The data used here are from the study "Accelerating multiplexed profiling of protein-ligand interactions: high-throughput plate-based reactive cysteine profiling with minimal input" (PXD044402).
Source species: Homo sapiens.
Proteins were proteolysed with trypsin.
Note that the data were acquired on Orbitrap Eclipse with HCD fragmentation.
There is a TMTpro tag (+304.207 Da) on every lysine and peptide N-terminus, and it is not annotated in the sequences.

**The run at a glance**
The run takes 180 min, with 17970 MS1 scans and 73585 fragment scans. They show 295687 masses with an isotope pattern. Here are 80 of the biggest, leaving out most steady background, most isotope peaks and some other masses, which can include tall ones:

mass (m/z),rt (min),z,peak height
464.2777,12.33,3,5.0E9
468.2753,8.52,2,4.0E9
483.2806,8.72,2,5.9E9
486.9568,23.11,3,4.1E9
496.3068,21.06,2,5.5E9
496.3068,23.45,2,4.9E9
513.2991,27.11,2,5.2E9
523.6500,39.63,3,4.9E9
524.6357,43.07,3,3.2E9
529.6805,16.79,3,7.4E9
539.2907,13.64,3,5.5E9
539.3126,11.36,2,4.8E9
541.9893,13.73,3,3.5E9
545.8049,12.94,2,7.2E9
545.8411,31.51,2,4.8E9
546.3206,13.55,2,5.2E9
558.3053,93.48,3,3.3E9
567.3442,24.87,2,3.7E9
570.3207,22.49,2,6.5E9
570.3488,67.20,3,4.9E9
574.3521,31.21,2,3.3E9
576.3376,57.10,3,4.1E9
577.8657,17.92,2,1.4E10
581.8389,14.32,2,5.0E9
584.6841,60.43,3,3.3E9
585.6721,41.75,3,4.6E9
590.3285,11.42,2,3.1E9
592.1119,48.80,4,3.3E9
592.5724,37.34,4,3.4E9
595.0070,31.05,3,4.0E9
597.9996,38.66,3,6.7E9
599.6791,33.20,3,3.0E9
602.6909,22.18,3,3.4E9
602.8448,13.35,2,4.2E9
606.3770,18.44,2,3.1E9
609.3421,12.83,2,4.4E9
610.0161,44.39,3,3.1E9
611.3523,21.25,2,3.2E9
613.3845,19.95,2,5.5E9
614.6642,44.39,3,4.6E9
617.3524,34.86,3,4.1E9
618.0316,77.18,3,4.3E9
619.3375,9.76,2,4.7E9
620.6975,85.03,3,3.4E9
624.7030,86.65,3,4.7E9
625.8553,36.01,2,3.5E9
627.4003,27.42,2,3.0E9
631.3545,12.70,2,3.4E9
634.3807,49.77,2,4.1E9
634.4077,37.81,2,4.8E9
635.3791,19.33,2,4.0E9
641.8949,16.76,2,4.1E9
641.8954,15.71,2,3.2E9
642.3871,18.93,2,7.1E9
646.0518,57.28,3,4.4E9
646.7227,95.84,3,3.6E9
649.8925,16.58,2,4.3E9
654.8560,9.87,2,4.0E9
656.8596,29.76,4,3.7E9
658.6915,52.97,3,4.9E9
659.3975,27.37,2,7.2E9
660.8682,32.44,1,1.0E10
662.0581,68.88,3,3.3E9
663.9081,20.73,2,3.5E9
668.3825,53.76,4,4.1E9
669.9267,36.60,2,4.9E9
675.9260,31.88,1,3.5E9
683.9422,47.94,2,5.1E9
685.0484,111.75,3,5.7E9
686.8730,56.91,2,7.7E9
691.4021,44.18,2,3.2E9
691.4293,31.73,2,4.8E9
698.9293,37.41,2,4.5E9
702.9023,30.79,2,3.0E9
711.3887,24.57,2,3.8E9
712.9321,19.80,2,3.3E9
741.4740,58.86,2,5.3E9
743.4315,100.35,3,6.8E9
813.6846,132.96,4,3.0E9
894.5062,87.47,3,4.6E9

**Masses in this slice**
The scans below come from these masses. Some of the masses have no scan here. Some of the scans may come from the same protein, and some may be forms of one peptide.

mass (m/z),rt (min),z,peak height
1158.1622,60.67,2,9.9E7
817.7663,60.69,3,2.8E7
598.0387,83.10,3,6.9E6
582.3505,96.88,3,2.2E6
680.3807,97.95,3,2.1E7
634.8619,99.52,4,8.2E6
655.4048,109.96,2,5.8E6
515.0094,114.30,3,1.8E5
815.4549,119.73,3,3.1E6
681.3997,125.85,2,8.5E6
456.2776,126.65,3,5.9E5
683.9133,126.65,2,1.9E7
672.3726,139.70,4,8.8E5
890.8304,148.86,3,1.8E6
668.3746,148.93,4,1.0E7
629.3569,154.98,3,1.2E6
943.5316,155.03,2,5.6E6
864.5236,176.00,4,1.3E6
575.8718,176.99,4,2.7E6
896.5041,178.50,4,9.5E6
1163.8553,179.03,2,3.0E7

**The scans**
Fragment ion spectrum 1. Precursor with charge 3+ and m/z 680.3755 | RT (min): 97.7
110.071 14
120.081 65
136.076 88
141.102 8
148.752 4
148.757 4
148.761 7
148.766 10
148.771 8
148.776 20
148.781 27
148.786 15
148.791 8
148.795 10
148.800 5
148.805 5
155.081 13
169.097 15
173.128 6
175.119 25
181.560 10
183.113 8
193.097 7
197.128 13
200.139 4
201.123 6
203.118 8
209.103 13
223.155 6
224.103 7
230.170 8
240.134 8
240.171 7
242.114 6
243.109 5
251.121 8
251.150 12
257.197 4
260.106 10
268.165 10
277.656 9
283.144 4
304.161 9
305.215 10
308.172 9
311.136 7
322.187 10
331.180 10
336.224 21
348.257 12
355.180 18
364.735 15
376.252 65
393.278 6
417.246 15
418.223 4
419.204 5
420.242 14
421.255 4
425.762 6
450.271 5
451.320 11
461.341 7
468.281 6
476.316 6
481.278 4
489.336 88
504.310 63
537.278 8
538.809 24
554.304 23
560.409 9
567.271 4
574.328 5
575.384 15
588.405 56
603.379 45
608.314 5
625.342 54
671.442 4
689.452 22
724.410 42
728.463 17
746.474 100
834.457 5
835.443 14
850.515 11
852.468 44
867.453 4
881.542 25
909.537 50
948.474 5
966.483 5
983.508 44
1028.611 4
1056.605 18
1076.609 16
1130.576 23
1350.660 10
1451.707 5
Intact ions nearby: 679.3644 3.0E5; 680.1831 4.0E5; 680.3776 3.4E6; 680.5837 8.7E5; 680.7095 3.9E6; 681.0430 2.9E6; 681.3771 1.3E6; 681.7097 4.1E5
Peak assignments:
y1 175.12
y2 304.16
y3 417.25
y4 554.30
y4^2 277.66
y5 625.34
y6 724.41
y7 852.47
y8 983.51
y9 1130.58
y11 1350.66
y12 1451.71
b1 376.25
b2 489.34
b3 588.41
b4 689.45
b5 746.47
b6 909.54
b7 1056.61
y4-NH3 537.28
y5-NH3 608.31
y7-H2O 834.46
y7-NH3 835.44
y7-NH3^2 418.22
y8-NH3 966.48
b4-H2O 671.44
b5-H2O 728.46
a1 348.26
a2 461.34
a3 560.41
a6 881.54
a7 1028.61
VT-CO internal 173.13
VT-H2O internal 183.11
VT internal 201.12
AH internal 209.10
HL-CO internal 223.16
HL internal 251.15
MQ internal 260.11
YF-CO internal 283.14
VAH internal 308.17
YF internal 311.14
AHL internal 322.19
VAHL internal 421.26
imm H 110.07
imm F 120.08
imm Y 136.08
tag ion 305.22
Sequence: ALVTGYFMQVAHLER (prob. 99%)
Protein: ATP-dependent RNA helicase DHX15 (DHX15, O43143)

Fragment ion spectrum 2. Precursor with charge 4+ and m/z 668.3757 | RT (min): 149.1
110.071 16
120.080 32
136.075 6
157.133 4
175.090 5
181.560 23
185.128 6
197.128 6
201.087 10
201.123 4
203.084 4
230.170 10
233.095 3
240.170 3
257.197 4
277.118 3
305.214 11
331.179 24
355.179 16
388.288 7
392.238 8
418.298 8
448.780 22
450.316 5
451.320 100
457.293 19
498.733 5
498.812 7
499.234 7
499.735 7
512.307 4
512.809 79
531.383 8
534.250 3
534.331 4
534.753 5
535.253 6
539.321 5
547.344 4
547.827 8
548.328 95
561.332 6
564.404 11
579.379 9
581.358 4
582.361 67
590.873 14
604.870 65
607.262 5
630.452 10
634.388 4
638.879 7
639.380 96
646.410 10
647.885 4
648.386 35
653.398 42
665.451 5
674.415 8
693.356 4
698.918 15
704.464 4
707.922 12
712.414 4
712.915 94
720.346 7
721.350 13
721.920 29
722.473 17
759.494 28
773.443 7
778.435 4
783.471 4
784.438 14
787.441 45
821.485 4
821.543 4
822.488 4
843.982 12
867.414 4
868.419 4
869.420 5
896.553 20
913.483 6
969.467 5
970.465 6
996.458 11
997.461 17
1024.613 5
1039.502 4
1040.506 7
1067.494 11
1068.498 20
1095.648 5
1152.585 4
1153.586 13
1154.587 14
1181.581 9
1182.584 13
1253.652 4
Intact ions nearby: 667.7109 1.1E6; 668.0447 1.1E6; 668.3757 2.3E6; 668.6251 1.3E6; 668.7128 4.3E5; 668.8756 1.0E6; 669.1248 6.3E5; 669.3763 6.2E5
Peak assignments:
y1 451.32
y2 582.36
y3 653.40
y4 784.44
y5 913.48
b1 418.30
b2 531.38
b3 630.45
b4 759.49
b5 896.55
b5^2 448.78
b6 1024.61
b6^2 512.81
b7 1095.65
b7^2 548.33
b8^2 604.87
b9^2 648.39
b10^2 721.92
b11^2 787.44
b12^2 843.98
b7-H2O^2 539.32
b9-H2O^2 639.38
b10-H2O^2 712.92
b11-H2O^2 778.44
AI-CO internal 157.13
MA-CO internal 175.09
AI internal 185.13
AE internal 201.09
IS internal 201.12
MA internal 203.08
imm H 110.07
imm F 120.08
tag ion 305.21
Sequence: LLVEHQAISFMLAEMAMK (prob. 99%)
Protein: Medium-chain specific acyl-CoA dehydrogenase, mitochondrial (ACADM, P11310)

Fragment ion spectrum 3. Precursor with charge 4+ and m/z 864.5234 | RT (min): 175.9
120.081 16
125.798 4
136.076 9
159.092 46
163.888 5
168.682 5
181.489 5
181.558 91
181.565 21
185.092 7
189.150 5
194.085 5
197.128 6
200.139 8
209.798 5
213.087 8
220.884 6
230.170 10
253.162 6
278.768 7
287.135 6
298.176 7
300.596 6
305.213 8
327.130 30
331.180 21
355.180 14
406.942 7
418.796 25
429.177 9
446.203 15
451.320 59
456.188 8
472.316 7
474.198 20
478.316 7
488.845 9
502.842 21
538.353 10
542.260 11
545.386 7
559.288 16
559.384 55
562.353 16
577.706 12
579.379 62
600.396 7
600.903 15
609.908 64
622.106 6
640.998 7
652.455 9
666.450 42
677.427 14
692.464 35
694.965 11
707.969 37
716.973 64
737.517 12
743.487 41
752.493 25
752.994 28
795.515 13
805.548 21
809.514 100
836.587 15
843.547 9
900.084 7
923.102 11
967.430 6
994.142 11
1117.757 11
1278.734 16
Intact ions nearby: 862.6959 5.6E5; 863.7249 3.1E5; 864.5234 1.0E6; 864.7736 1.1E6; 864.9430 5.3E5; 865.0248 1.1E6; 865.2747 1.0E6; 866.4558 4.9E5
Peak assignments:
y1 451.32
y2 579.38
y3 692.46
y4 805.55
y8 1278.73
b1 737.52
b2 836.59
b2^2 418.80
b4^2 502.84
b5 1117.76
b5^2 559.38
b6^2 609.91
b7^2 666.45
b8^2 716.97
b9^2 752.49
b10^2 809.51
y2-NH3 562.35
b6-H2O^2 600.90
b8-H2O^2 707.97
b9-H2O^2 743.49
PD-CO internal 185.09
VP internal 197.13
PD internal 213.09
TAN internal 287.14
PDN internal 327.13
FPDN internal 474.20
imm F 120.08
imm W 159.09
tag ion 305.21
b9^2 M+1 752.99
Sequence: KVPAITLTANIIWFPDNFLIQK (prob. 99%)
Protein: WASH complex subunit 4 (WASHC4, Q2M389)

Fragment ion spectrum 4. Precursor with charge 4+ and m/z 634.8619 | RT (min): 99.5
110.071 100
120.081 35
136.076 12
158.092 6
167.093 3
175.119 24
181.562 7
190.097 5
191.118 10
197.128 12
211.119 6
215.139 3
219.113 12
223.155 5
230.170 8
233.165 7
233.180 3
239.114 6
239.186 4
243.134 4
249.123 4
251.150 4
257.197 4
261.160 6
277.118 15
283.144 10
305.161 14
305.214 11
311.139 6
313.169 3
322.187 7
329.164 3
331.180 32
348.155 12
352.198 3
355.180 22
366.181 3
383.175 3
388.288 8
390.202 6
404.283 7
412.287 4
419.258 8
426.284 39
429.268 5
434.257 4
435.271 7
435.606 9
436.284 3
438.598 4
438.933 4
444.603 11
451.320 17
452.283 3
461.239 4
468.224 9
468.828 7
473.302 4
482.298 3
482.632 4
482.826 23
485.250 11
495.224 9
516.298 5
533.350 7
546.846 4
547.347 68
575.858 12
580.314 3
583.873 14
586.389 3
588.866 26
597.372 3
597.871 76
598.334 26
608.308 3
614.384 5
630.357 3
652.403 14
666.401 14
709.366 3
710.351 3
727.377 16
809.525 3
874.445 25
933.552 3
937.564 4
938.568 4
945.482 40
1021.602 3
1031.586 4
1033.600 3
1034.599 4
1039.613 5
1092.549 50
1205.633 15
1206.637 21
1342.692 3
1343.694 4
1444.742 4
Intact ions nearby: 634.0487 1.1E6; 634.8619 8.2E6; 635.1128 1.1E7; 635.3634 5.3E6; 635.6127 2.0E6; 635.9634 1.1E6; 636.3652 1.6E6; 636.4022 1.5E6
Peak assignments:
y1 175.12
y2 322.19
y3 485.25
y4 598.33
y5 727.38
y6 874.45
y7 945.48
y8 1092.55
y9 1205.63
y10 1342.69
b1 419.26
b2^2 426.28
b3^2 482.83
b4^2 547.35
b5^2 597.87
b6^2 666.40
b6^3 444.60
b7^3 482.30
y1-NH3 158.09
y2-NH3 305.16
y3-NH3 468.22
y5-H2O 709.37
y5-NH3 710.35
b5-H2O^2 588.87
prec-H2O^4 630.36
FA-CO internal 191.12
TH-CO internal 211.12
IE-CO internal 215.14
FA internal 219.11
HL-CO internal 223.16
LF-CO internal 233.17
TH internal 239.11
IE internal 243.13
FE-CO internal 249.12
HL internal 251.15
LF internal 261.16
FE internal 277.12
YF-CO internal 283.14
YF internal 311.14
AFE internal 348.16
THL internal 352.20
FAF internal 366.18
FEI internal 390.20
AFEI internal 461.24
FAFE internal 495.22
imm H 110.07
imm F 120.08
imm Y 136.08
tag ion 305.21
b7^3 M+1 482.63
y9 M+1 1206.64
y10 M+1 1343.69
Sequence: NKIETHLFAFEIYFR (prob. 99%)
Protein: N-alpha-acetyltransferase 15, NatA auxiliary subunit (NAA15, Q9BXJ9)

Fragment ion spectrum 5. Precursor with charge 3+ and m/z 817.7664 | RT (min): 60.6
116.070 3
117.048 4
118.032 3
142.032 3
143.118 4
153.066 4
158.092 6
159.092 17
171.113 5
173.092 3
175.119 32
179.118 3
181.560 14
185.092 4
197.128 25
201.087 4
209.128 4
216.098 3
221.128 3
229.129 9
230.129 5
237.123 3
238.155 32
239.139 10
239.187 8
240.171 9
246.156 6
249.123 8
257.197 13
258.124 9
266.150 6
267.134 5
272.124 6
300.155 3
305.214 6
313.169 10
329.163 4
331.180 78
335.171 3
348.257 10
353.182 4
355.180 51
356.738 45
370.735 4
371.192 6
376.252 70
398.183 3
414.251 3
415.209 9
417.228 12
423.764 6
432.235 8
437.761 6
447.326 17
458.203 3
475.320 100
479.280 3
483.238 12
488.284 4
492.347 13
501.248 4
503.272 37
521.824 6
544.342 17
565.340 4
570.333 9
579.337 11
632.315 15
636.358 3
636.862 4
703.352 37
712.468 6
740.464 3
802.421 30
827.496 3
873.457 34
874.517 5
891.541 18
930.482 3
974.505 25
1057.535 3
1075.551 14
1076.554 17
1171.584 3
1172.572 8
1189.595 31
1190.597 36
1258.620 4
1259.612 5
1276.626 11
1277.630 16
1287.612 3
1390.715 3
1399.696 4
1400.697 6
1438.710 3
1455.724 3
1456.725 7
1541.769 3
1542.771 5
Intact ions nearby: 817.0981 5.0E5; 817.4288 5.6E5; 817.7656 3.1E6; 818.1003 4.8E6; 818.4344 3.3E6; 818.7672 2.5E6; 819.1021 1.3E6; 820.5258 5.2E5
Peak assignments: no ion series assigned
Sequence: no confident match

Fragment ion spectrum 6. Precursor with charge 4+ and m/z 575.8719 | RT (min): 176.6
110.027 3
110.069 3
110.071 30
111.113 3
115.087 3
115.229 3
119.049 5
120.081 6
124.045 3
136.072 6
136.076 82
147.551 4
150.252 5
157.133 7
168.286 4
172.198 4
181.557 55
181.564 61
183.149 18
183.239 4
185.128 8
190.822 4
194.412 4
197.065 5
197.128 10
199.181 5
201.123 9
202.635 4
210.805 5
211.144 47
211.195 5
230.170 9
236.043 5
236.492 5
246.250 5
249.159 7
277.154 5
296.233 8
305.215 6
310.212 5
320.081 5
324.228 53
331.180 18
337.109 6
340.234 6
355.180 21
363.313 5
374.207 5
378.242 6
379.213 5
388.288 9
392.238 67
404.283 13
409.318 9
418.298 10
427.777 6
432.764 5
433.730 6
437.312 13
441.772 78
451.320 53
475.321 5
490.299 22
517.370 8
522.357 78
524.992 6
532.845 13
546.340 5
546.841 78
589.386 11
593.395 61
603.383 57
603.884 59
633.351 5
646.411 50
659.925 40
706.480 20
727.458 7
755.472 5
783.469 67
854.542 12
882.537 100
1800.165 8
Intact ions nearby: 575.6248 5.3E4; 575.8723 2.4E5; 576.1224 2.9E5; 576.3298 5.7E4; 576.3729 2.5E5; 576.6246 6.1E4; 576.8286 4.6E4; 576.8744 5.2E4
Peak assignments:
y1 451.32
y2 522.36
y3 593.40
y4 706.48
b1 404.28
b2 517.37
b3 646.41
b4 783.47
b4^2 392.24
b5 882.54
b5^2 441.77
b6^2 490.30
b7^2 546.84
b8^2 603.38
b9^2 659.93
b12^2 854.54
b5-H2O^2 432.76
a4 755.47
LA-CO internal 157.13
PL-CO internal 183.15
LA internal 185.13
VP internal 197.13
PL internal 211.14
LY-CO internal 249.16
LY internal 277.15
VPL internal 310.21
PLL internal 324.23
PLLL internal 437.31
imm H 110.07
imm Y 136.08
tag ion 305.22
b8^2 M+1 603.88
Sequence: VLEHVPLLLYILAAK (prob. 99%)
Protein: Small integral membrane protein 11 (SMIM11, P58511)

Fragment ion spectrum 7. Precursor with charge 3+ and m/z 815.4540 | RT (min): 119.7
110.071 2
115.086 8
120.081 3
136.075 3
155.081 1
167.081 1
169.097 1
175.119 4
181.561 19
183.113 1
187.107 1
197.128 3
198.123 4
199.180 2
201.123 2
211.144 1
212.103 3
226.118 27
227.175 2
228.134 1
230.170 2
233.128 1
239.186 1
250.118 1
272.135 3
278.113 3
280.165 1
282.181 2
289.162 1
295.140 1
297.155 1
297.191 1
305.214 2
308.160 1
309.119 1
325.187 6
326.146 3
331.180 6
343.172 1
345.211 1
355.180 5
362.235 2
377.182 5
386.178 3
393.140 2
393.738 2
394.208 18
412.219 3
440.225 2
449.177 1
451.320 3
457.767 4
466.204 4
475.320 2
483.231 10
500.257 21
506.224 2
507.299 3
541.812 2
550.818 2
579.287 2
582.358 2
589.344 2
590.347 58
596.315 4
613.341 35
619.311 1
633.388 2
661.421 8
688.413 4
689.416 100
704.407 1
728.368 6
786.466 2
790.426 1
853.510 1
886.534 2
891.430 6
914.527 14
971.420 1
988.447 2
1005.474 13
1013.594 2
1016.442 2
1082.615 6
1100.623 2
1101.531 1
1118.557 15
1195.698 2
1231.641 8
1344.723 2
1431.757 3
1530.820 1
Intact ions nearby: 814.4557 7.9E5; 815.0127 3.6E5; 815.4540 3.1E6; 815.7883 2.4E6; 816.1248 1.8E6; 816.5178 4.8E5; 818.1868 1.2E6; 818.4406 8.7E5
Peak assignments:
y1 175.12
y2 289.16
y4 500.26
y5 613.34
y6 728.37
y7 891.43
y8 1005.47
y9 1118.56
y10 1231.64
y11 1344.72
y12 1431.76
y13 1530.82
b1 362.24
b2 475.32
b3 590.35
b4 689.42
b5 786.47
b6 914.53
b7 1013.59
b8 1100.62
y2-NH3 272.14
y3-NH3 386.18
y4-NH3 483.23
y5-NH3 596.32
y8-NH3 988.45
y9-NH3 1101.53
b8-H2O 1082.62
b9-H2O 1195.70
a4 661.42
a6 886.53
VS-H2O internal 169.10
SL-H2O internal 183.11
VS internal 187.11
VP internal 197.13
PQ-CO internal 198.12
LI-CO internal 199.18
SL internal 201.12
LP internal 211.14
PN internal 212.10
PQ internal 226.12
LI internal 227.18
QV internal 228.13
NY-CO internal 250.12
NY internal 278.11
VPQ internal 325.19
PNN internal 326.15
NYD internal 393.14
PQVS internal 412.22
INYD internal 506.22
imm Y 136.08
tag ion 305.21
Sequence: GLDVPQVSLIINYDLPNNR (prob. 99%)
Protein: Eukaryotic initiation factor 4A-III (EIF4A3, P38919)

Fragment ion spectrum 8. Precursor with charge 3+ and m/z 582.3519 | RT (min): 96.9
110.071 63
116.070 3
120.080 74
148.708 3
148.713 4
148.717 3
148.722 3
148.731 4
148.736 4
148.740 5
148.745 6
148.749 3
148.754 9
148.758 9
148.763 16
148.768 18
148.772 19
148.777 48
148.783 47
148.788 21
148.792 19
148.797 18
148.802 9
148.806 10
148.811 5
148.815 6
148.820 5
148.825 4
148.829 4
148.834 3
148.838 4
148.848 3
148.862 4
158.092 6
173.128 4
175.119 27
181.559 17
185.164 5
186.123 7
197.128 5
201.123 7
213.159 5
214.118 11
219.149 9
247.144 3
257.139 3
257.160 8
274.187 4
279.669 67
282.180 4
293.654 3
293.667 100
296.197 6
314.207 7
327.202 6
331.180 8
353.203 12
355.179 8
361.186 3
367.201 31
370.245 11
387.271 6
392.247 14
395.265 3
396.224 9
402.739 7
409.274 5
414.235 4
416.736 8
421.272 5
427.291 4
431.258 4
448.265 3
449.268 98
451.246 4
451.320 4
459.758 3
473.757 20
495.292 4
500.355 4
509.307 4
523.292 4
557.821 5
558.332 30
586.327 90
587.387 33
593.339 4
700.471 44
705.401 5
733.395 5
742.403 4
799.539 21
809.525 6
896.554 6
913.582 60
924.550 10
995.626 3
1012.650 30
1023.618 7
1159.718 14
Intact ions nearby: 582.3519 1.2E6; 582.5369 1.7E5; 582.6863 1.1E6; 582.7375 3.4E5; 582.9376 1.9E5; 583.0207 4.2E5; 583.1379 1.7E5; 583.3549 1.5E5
Peak assignments:
y1 175.12
y2 274.19
y3 387.27
y4 500.36
y5 587.39
y6 700.47
y7 799.54
y8 913.58
y9 1012.65
y10 1159.72
b1 392.25
b2 449.27
b3 586.33
b3^2 293.67
b4 733.40
b4^2 367.20
b5^2 416.74
b6^2 473.76
b7^2 523.29
y1-NH3 158.09
y2-NH3 257.16
y3-NH3 370.25
y8-NH3 896.55
y9-NH3 995.63
b2-H2O 431.26
a2 421.27
a3 558.33
a4 705.40
LS-CO internal 173.13
VL-CO internal 185.16
VN-CO internal 186.12
LS internal 201.12
VL internal 213.16
VN internal 214.12
FV-CO internal 219.15
FV internal 247.14
LSI-H2O internal 296.20
LSI internal 314.21
NVL internal 327.20
FVN internal 361.19
NVLS internal 414.24
LSIL internal 427.29
imm H 110.07
imm F 120.08
Sequence: SGHFVNVLSILVR (prob. 99%)
Protein: E1A-binding protein p400 (EP400, Q96L91)

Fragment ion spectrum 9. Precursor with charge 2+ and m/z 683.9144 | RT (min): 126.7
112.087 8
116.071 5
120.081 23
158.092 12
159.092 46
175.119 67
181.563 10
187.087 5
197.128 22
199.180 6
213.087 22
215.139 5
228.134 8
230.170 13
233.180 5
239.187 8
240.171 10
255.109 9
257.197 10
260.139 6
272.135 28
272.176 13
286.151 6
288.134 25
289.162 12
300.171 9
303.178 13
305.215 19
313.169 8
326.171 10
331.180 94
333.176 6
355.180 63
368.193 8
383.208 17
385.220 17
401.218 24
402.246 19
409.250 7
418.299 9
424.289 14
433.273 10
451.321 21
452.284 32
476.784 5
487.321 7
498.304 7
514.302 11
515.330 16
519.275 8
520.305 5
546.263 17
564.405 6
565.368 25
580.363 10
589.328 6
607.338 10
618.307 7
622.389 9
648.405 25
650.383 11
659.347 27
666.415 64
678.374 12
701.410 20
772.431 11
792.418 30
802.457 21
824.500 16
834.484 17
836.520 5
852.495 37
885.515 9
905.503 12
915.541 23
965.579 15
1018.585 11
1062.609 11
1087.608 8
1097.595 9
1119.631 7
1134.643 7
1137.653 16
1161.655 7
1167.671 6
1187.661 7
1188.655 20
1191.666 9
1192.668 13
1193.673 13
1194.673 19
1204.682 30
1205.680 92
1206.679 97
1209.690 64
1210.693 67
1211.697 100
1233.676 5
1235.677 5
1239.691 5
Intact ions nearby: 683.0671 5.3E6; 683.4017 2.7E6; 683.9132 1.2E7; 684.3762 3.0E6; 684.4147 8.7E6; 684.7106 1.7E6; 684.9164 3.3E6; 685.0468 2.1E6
Peak assignments:
y1 175.12
y2 289.16
y3 402.25
y4 515.33
y5 701.41
y6 802.46
y7 915.54
b1 452.28
b2 565.37
b3 666.42
b4 852.50
b5 965.58
y1-NH3 158.09
y2-NH3 272.14
y3-NH3 385.22
y4-NH3 498.30
b3-H2O 648.41
b4-H2O 834.48
a1 424.29
a4 824.50
LTW-H2O internal 383.21
LTW internal 401.22
LTWI internal 514.30
imm R-NH3 112.09
imm F 120.08
imm W 159.09
tag ion 305.22
Sequence: FLTWILNR (prob. 99%)
Protein: Asparagine--tRNA ligase, cytoplasmic (NARS1, O43776)

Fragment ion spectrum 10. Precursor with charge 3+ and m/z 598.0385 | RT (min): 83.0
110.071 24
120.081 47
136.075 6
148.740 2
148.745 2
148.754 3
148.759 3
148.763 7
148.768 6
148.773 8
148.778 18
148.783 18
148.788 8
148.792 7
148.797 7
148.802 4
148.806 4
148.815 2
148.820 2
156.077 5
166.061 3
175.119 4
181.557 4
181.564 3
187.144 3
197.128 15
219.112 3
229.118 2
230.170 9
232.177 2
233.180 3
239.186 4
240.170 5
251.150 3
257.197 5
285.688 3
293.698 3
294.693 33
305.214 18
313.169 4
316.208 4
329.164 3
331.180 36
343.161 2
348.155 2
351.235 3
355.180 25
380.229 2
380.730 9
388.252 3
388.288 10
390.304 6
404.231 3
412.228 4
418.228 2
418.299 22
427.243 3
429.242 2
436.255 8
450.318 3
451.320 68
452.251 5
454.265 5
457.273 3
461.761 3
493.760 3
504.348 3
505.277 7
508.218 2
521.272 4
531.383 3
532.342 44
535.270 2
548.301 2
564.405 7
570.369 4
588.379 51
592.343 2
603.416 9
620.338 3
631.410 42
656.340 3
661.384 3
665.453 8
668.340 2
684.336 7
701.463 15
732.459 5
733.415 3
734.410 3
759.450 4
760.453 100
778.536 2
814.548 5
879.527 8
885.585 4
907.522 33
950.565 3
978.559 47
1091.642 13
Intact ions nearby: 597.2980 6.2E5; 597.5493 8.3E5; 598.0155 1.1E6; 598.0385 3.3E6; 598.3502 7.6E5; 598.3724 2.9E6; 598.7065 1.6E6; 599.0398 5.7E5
Peak assignments:
y1 451.32
y2 588.38
y2^2 294.69
y3 701.46
y3^2 351.24
y4 814.55
y5 885.59
b1 418.30
b2 532.34
b3 631.41
b4 760.45
b5 907.52
b6 978.56
b7 1091.64
y2-H2O 570.37
a1 390.30
a2 504.35
a3 603.42
a4 732.46
a5 879.53
a6 950.57
FA internal 219.11
VE internal 229.12
IH internal 251.15
NVE internal 343.16
EFA internal 348.16
imm H 110.07
imm F 120.08
tag ion 305.21
Sequence: LNVEFALIHK (prob. 99%)
Protein: Ribose-phosphate pyrophosphokinase 2 (PRPS2, P11908)

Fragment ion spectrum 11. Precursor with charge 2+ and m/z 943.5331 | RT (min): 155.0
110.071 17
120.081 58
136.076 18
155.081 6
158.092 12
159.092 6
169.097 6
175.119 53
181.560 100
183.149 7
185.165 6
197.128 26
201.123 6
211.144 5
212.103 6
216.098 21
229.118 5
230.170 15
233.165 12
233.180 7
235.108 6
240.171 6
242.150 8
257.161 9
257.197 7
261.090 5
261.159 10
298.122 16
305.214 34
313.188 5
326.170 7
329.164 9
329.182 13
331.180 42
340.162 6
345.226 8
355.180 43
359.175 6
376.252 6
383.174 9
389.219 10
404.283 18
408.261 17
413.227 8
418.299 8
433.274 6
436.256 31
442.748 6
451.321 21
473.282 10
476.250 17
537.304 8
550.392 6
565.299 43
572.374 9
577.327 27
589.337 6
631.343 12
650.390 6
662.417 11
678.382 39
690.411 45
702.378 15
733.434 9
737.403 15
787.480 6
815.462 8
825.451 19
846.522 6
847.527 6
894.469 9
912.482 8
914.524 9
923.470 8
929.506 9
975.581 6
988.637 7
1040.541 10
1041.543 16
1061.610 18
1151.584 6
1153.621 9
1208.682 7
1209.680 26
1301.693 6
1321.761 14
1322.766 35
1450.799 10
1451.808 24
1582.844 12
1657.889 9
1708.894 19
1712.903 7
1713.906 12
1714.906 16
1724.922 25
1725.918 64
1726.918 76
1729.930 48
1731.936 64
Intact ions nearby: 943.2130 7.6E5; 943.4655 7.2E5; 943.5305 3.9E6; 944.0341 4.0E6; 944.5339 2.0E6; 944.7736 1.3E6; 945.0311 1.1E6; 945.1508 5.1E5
Peak assignments:
y1 175.12
y3 345.23
y4 473.28
y6 733.43
y7 846.52
y9 1061.61
y10 1208.68
y11 1321.76
y12 1450.80
b1 436.26
b2 565.30
b3 678.38
b4 825.45
b5 912.48
b6 1040.54
b7 1153.62
y1-NH3 158.09
y2-NH3 257.16
b5-H2O 894.47
a1 408.26
a2 537.30
a3 650.39
IQA internal 313.19
SQL internal 329.18
QLF internal 389.22
LFSQ internal 476.25
imm F 120.08
tag ion 305.21
y7 M+1 847.53
Sequence: MELFSQLFIQAVR (prob. 99%)
Protein: Cancer-related nucleoside-triphosphatase (NTPCR, Q9BSD7)

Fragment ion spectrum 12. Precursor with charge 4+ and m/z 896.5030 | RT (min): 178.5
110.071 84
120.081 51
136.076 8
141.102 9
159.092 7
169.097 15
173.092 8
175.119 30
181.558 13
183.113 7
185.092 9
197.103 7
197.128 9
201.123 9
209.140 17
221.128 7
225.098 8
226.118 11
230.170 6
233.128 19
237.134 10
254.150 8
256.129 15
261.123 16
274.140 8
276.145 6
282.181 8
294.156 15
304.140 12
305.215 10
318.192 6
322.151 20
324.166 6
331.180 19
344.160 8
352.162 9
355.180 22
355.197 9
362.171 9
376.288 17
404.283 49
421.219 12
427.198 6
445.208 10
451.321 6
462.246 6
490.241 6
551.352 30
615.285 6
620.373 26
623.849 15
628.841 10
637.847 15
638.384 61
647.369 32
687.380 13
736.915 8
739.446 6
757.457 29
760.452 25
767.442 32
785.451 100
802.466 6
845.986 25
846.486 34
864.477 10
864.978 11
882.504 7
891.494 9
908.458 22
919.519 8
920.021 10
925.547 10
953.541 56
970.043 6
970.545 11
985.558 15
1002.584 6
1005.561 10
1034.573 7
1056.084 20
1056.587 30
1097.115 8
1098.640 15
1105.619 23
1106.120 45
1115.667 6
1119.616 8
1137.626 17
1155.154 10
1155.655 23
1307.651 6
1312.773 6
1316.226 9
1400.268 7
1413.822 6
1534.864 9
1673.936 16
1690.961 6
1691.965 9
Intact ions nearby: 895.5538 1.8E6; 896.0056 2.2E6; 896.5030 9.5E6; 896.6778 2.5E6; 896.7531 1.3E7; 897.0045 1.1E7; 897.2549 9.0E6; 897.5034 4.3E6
Peak assignments:
y1 175.12
y6 802.47
y8 1002.58
y9 1115.67
y14 1690.96
y14^2 845.99
y15^2 919.52
y16^2 970.04
y17^2 1005.56
y18^2 1056.08
y19^2 1105.62
y20^2 1155.15
b1 404.28
b2 551.35
b3 638.38
b4 785.45
b5 882.50
b6 953.54
b8 1137.63
b9^2 637.85
b10^2 687.38
b11^2 736.92
y8-NH3 985.56
y9-NH3 1098.64
y11-NH3 1312.77
y12-NH3 1413.82
y14-NH3 1673.94
y19-NH3^2 1097.12
b3-H2O 620.37
b4-H2O 767.44
b8-H2O 1119.62
b9-H2O^2 628.84
a1 376.29
a4 757.46
a6 925.55
PA-CO internal 141.10
PA internal 169.10
TA internal 173.09
VT-H2O internal 183.11
PS internal 185.09
SH-CO internal 197.10
VT internal 201.12
HV-CO internal 209.14
SH internal 225.10
PY-CO internal 233.13
HV internal 237.13
APS internal 256.13
PY internal 261.12
TAT internal 274.14
PSH-H2O internal 304.14
PSH internal 322.15
SHV internal 324.17
PYT-H2O internal 344.16
PYT internal 362.17
PSHV internal 421.22
PAPSH internal 490.24
imm H 110.07
imm F 120.08
imm Y 136.08
imm W 159.09
tag ion 305.22
y14^2 M+1 846.49
y15^2 M+1 920.02
y16^2 M+1 970.55
y18^2 M+1 1056.59
y19^2 M+1 1106.12
y20^2 M+1 1155.66
y14 M+1 1691.97
Sequence: VFSFPAPSHVVTATFPYTTILSIWLATRR (prob. 99%)
Protein: Testis-expressed protein 264 (TEX264, Q9Y6I9)

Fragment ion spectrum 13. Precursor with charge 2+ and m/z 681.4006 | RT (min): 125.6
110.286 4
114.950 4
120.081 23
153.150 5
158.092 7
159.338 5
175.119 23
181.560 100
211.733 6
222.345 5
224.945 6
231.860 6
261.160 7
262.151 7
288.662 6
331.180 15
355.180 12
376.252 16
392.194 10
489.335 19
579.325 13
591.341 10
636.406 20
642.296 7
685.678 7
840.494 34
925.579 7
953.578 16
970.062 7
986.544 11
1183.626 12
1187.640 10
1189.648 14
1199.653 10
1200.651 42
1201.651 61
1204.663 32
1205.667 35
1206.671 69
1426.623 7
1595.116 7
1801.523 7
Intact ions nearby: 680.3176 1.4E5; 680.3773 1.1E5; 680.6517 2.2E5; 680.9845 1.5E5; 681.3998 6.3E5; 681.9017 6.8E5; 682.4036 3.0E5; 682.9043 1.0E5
Peak assignments:
y1 175.12
y2 262.15
y5 579.33
y8 986.54
b1 376.25
b2 489.34
b3 636.41
b5 840.49
b6 953.58
y1-NH3 158.09
y3-NH3 392.19
a6 925.58
imm F 120.08
Sequence: ALFFGLFSR (prob. 99%)
Protein: 3-keto-steroid reductase/17-beta-hydroxysteroid dehydrogenase 7 (HSD17B7, P56937)

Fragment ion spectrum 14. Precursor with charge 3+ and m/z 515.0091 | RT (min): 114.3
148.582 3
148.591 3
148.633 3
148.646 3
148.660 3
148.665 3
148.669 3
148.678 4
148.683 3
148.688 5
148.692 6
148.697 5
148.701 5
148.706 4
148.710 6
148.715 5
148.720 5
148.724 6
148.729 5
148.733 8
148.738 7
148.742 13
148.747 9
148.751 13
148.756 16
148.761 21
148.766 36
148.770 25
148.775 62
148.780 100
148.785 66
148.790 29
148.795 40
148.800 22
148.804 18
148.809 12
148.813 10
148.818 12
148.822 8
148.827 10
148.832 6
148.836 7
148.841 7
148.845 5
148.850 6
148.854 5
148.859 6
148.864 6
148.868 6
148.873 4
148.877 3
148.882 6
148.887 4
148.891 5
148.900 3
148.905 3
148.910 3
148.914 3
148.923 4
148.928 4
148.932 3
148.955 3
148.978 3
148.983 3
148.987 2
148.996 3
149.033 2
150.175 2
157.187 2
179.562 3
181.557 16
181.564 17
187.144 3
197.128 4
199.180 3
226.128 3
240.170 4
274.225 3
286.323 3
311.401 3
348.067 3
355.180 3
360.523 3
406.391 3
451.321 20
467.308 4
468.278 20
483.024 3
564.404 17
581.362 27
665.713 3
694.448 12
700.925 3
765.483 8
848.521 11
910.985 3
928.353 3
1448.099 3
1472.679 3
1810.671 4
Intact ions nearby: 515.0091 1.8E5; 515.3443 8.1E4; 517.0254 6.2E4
Peak assignments:
y1 451.32
y2 564.40
b1 468.28
b2 581.36
b3 694.45
b4 765.48
b5-H2O 848.52
Sequence: YILATLLK (prob. 90%)
Protein: Aspartate--tRNA ligase, mitochondrial (DARS2, Q6PI48)

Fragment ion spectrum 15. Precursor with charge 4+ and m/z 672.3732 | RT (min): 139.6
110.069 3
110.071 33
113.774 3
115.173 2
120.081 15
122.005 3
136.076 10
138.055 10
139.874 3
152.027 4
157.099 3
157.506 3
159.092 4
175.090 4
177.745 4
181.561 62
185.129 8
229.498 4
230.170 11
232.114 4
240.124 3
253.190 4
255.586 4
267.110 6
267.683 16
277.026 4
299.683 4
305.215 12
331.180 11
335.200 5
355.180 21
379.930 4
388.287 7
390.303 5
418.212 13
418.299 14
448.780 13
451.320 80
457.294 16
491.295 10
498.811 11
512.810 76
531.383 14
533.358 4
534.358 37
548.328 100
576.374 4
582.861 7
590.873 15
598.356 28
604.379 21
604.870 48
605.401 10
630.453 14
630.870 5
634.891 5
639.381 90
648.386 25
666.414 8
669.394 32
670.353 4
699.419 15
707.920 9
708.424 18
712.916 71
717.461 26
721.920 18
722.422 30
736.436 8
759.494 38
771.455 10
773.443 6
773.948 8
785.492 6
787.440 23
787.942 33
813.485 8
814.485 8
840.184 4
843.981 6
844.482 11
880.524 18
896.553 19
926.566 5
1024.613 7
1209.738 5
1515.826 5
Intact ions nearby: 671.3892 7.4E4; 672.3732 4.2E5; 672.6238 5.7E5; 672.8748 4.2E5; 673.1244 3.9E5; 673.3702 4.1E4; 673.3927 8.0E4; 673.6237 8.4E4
Against scan 2, the neutral mass is about 15.99 Da heavier. The peaks in common include scan 2's b6^2, b7^2, b8^2, b9^2, b10^2, b11^2, b12^2 and y1. Moved by the same mass: scan 2's y2 to 598.36, y3 to 669.39.
Peak assignments:
y1 451.32
y2 598.36
y2^2 299.68
y3 669.39
y3^2 335.20
b1 418.30
b2 531.38
b3 630.45
b4 759.49
b5 896.55
b5^2 448.78
b6 1024.61
b6^2 512.81
b7^2 548.33
b8^2 604.87
b9^2 648.39
b10^2 721.92
b11^2 787.44
b12^2 843.98
y2-CH4SO 534.36
y2-CH4SO^2 267.68
y3-CH4SO 605.40
y4-CH4SO 736.44
b9-H2O^2 639.38
b10-H2O^2 712.92
a1 390.30
AI internal 185.13
EH internal 267.11
imm H 110.07
imm F 120.08
tag ion 305.22
b10^2 M+1 722.42
b11^2 M+1 787.94
b12^2 M+1 844.48
Sequence: LLVEHQAISFMLAEMAM(ox)K (prob. 99%)
Protein: Medium-chain specific acyl-CoA dehydrogenase, mitochondrial (ACADM, P11310)

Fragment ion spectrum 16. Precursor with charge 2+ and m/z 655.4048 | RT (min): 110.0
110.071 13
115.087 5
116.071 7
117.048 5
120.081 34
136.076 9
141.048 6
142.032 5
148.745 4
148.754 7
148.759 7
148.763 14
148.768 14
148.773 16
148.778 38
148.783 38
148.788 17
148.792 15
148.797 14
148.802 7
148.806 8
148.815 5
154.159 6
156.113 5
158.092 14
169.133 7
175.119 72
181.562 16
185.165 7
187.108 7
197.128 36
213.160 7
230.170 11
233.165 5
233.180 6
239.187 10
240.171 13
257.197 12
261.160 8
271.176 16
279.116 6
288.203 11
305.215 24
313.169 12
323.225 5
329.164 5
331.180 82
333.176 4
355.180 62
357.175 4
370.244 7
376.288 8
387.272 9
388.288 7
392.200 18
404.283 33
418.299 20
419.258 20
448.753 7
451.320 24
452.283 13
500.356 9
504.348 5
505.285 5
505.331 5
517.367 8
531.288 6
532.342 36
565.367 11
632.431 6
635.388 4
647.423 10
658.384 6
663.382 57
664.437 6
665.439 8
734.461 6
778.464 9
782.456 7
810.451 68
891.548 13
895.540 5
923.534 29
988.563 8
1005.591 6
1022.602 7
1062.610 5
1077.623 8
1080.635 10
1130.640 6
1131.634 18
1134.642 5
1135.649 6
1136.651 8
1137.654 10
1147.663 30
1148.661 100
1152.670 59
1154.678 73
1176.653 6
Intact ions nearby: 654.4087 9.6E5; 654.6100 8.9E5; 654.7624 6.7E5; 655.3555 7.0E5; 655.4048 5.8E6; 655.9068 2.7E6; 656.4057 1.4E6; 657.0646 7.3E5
Peak assignments:
y1 175.12
y2 288.20
y3 387.27
y4 500.36
y5 647.42
y6 778.46
y7 891.55
b1 419.26
b2 532.34
b3 663.38
b4 810.45
b5 923.53
b6 1022.60
y1-NH3 158.09
y2-NH3 271.18
y3-NH3 370.24
a2 504.35
a3 635.39
a4 782.46
a5 895.54
LMF internal 392.20
LMFL internal 505.29
imm F 120.08
tag ion 305.22
Sequence: NLMFLVLR (prob. 99%)
Protein: Asparagine--tRNA ligase, cytoplasmic (NARS1, O43776)

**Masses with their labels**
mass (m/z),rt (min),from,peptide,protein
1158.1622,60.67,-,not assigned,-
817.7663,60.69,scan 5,not assigned,-
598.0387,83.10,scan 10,LNVEFALIHK,PRPS2
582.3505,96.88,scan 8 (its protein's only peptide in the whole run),SGHFVNVLSILVR,EP400 (rests on one peptide)
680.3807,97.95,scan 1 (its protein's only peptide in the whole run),ALVTGYFMQVAHLER,DHX15 (rests on one peptide)
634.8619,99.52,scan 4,NKIETHLFAFEIYFR,NAA15
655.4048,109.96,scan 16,NLMFLVLR,NARS1
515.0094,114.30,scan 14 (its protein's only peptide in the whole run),YILATLLK,DARS2 (rests on one peptide)
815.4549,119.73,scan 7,GLDVPQVSLIINYDLPNNR,EIF4A3
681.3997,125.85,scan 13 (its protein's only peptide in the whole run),ALFFGLFSR,HSD17B7 (rests on one peptide)
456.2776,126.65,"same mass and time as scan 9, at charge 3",FLTWILNR,NARS1
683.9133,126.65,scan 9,FLTWILNR,NARS1
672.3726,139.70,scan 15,LLVEHQAISFMLAEMAM(ox)K,ACADM
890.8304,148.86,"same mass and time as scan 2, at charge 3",LLVEHQAISFMLAEMAMK,ACADM
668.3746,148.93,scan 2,LLVEHQAISFMLAEMAMK,ACADM
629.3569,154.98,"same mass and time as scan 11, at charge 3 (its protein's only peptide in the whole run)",MELFSQLFIQAVR,NTPCR (rests on one peptide)
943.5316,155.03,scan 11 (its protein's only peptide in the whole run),MELFSQLFIQAVR,NTPCR (rests on one peptide)
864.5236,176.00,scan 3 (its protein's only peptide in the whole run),KVPAITLTANIIWFPDNFLIQK,WASHC4 (rests on one peptide)
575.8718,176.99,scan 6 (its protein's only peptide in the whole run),VLEHVPLLLYILAAK,SMIM11 (rests on one peptide)
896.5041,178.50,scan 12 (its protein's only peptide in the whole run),VFSFPAPSHVVTATFPYTTILSIWLATRR,TEX264 (rests on one peptide)
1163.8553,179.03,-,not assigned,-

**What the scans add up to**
- Scans 9 and 16: 2 peptides of Asparagine--tRNA ligase, cytoplasmic (NARS1, O43776). These scans cover residues 143-150 and 523-530 of its 548 residues.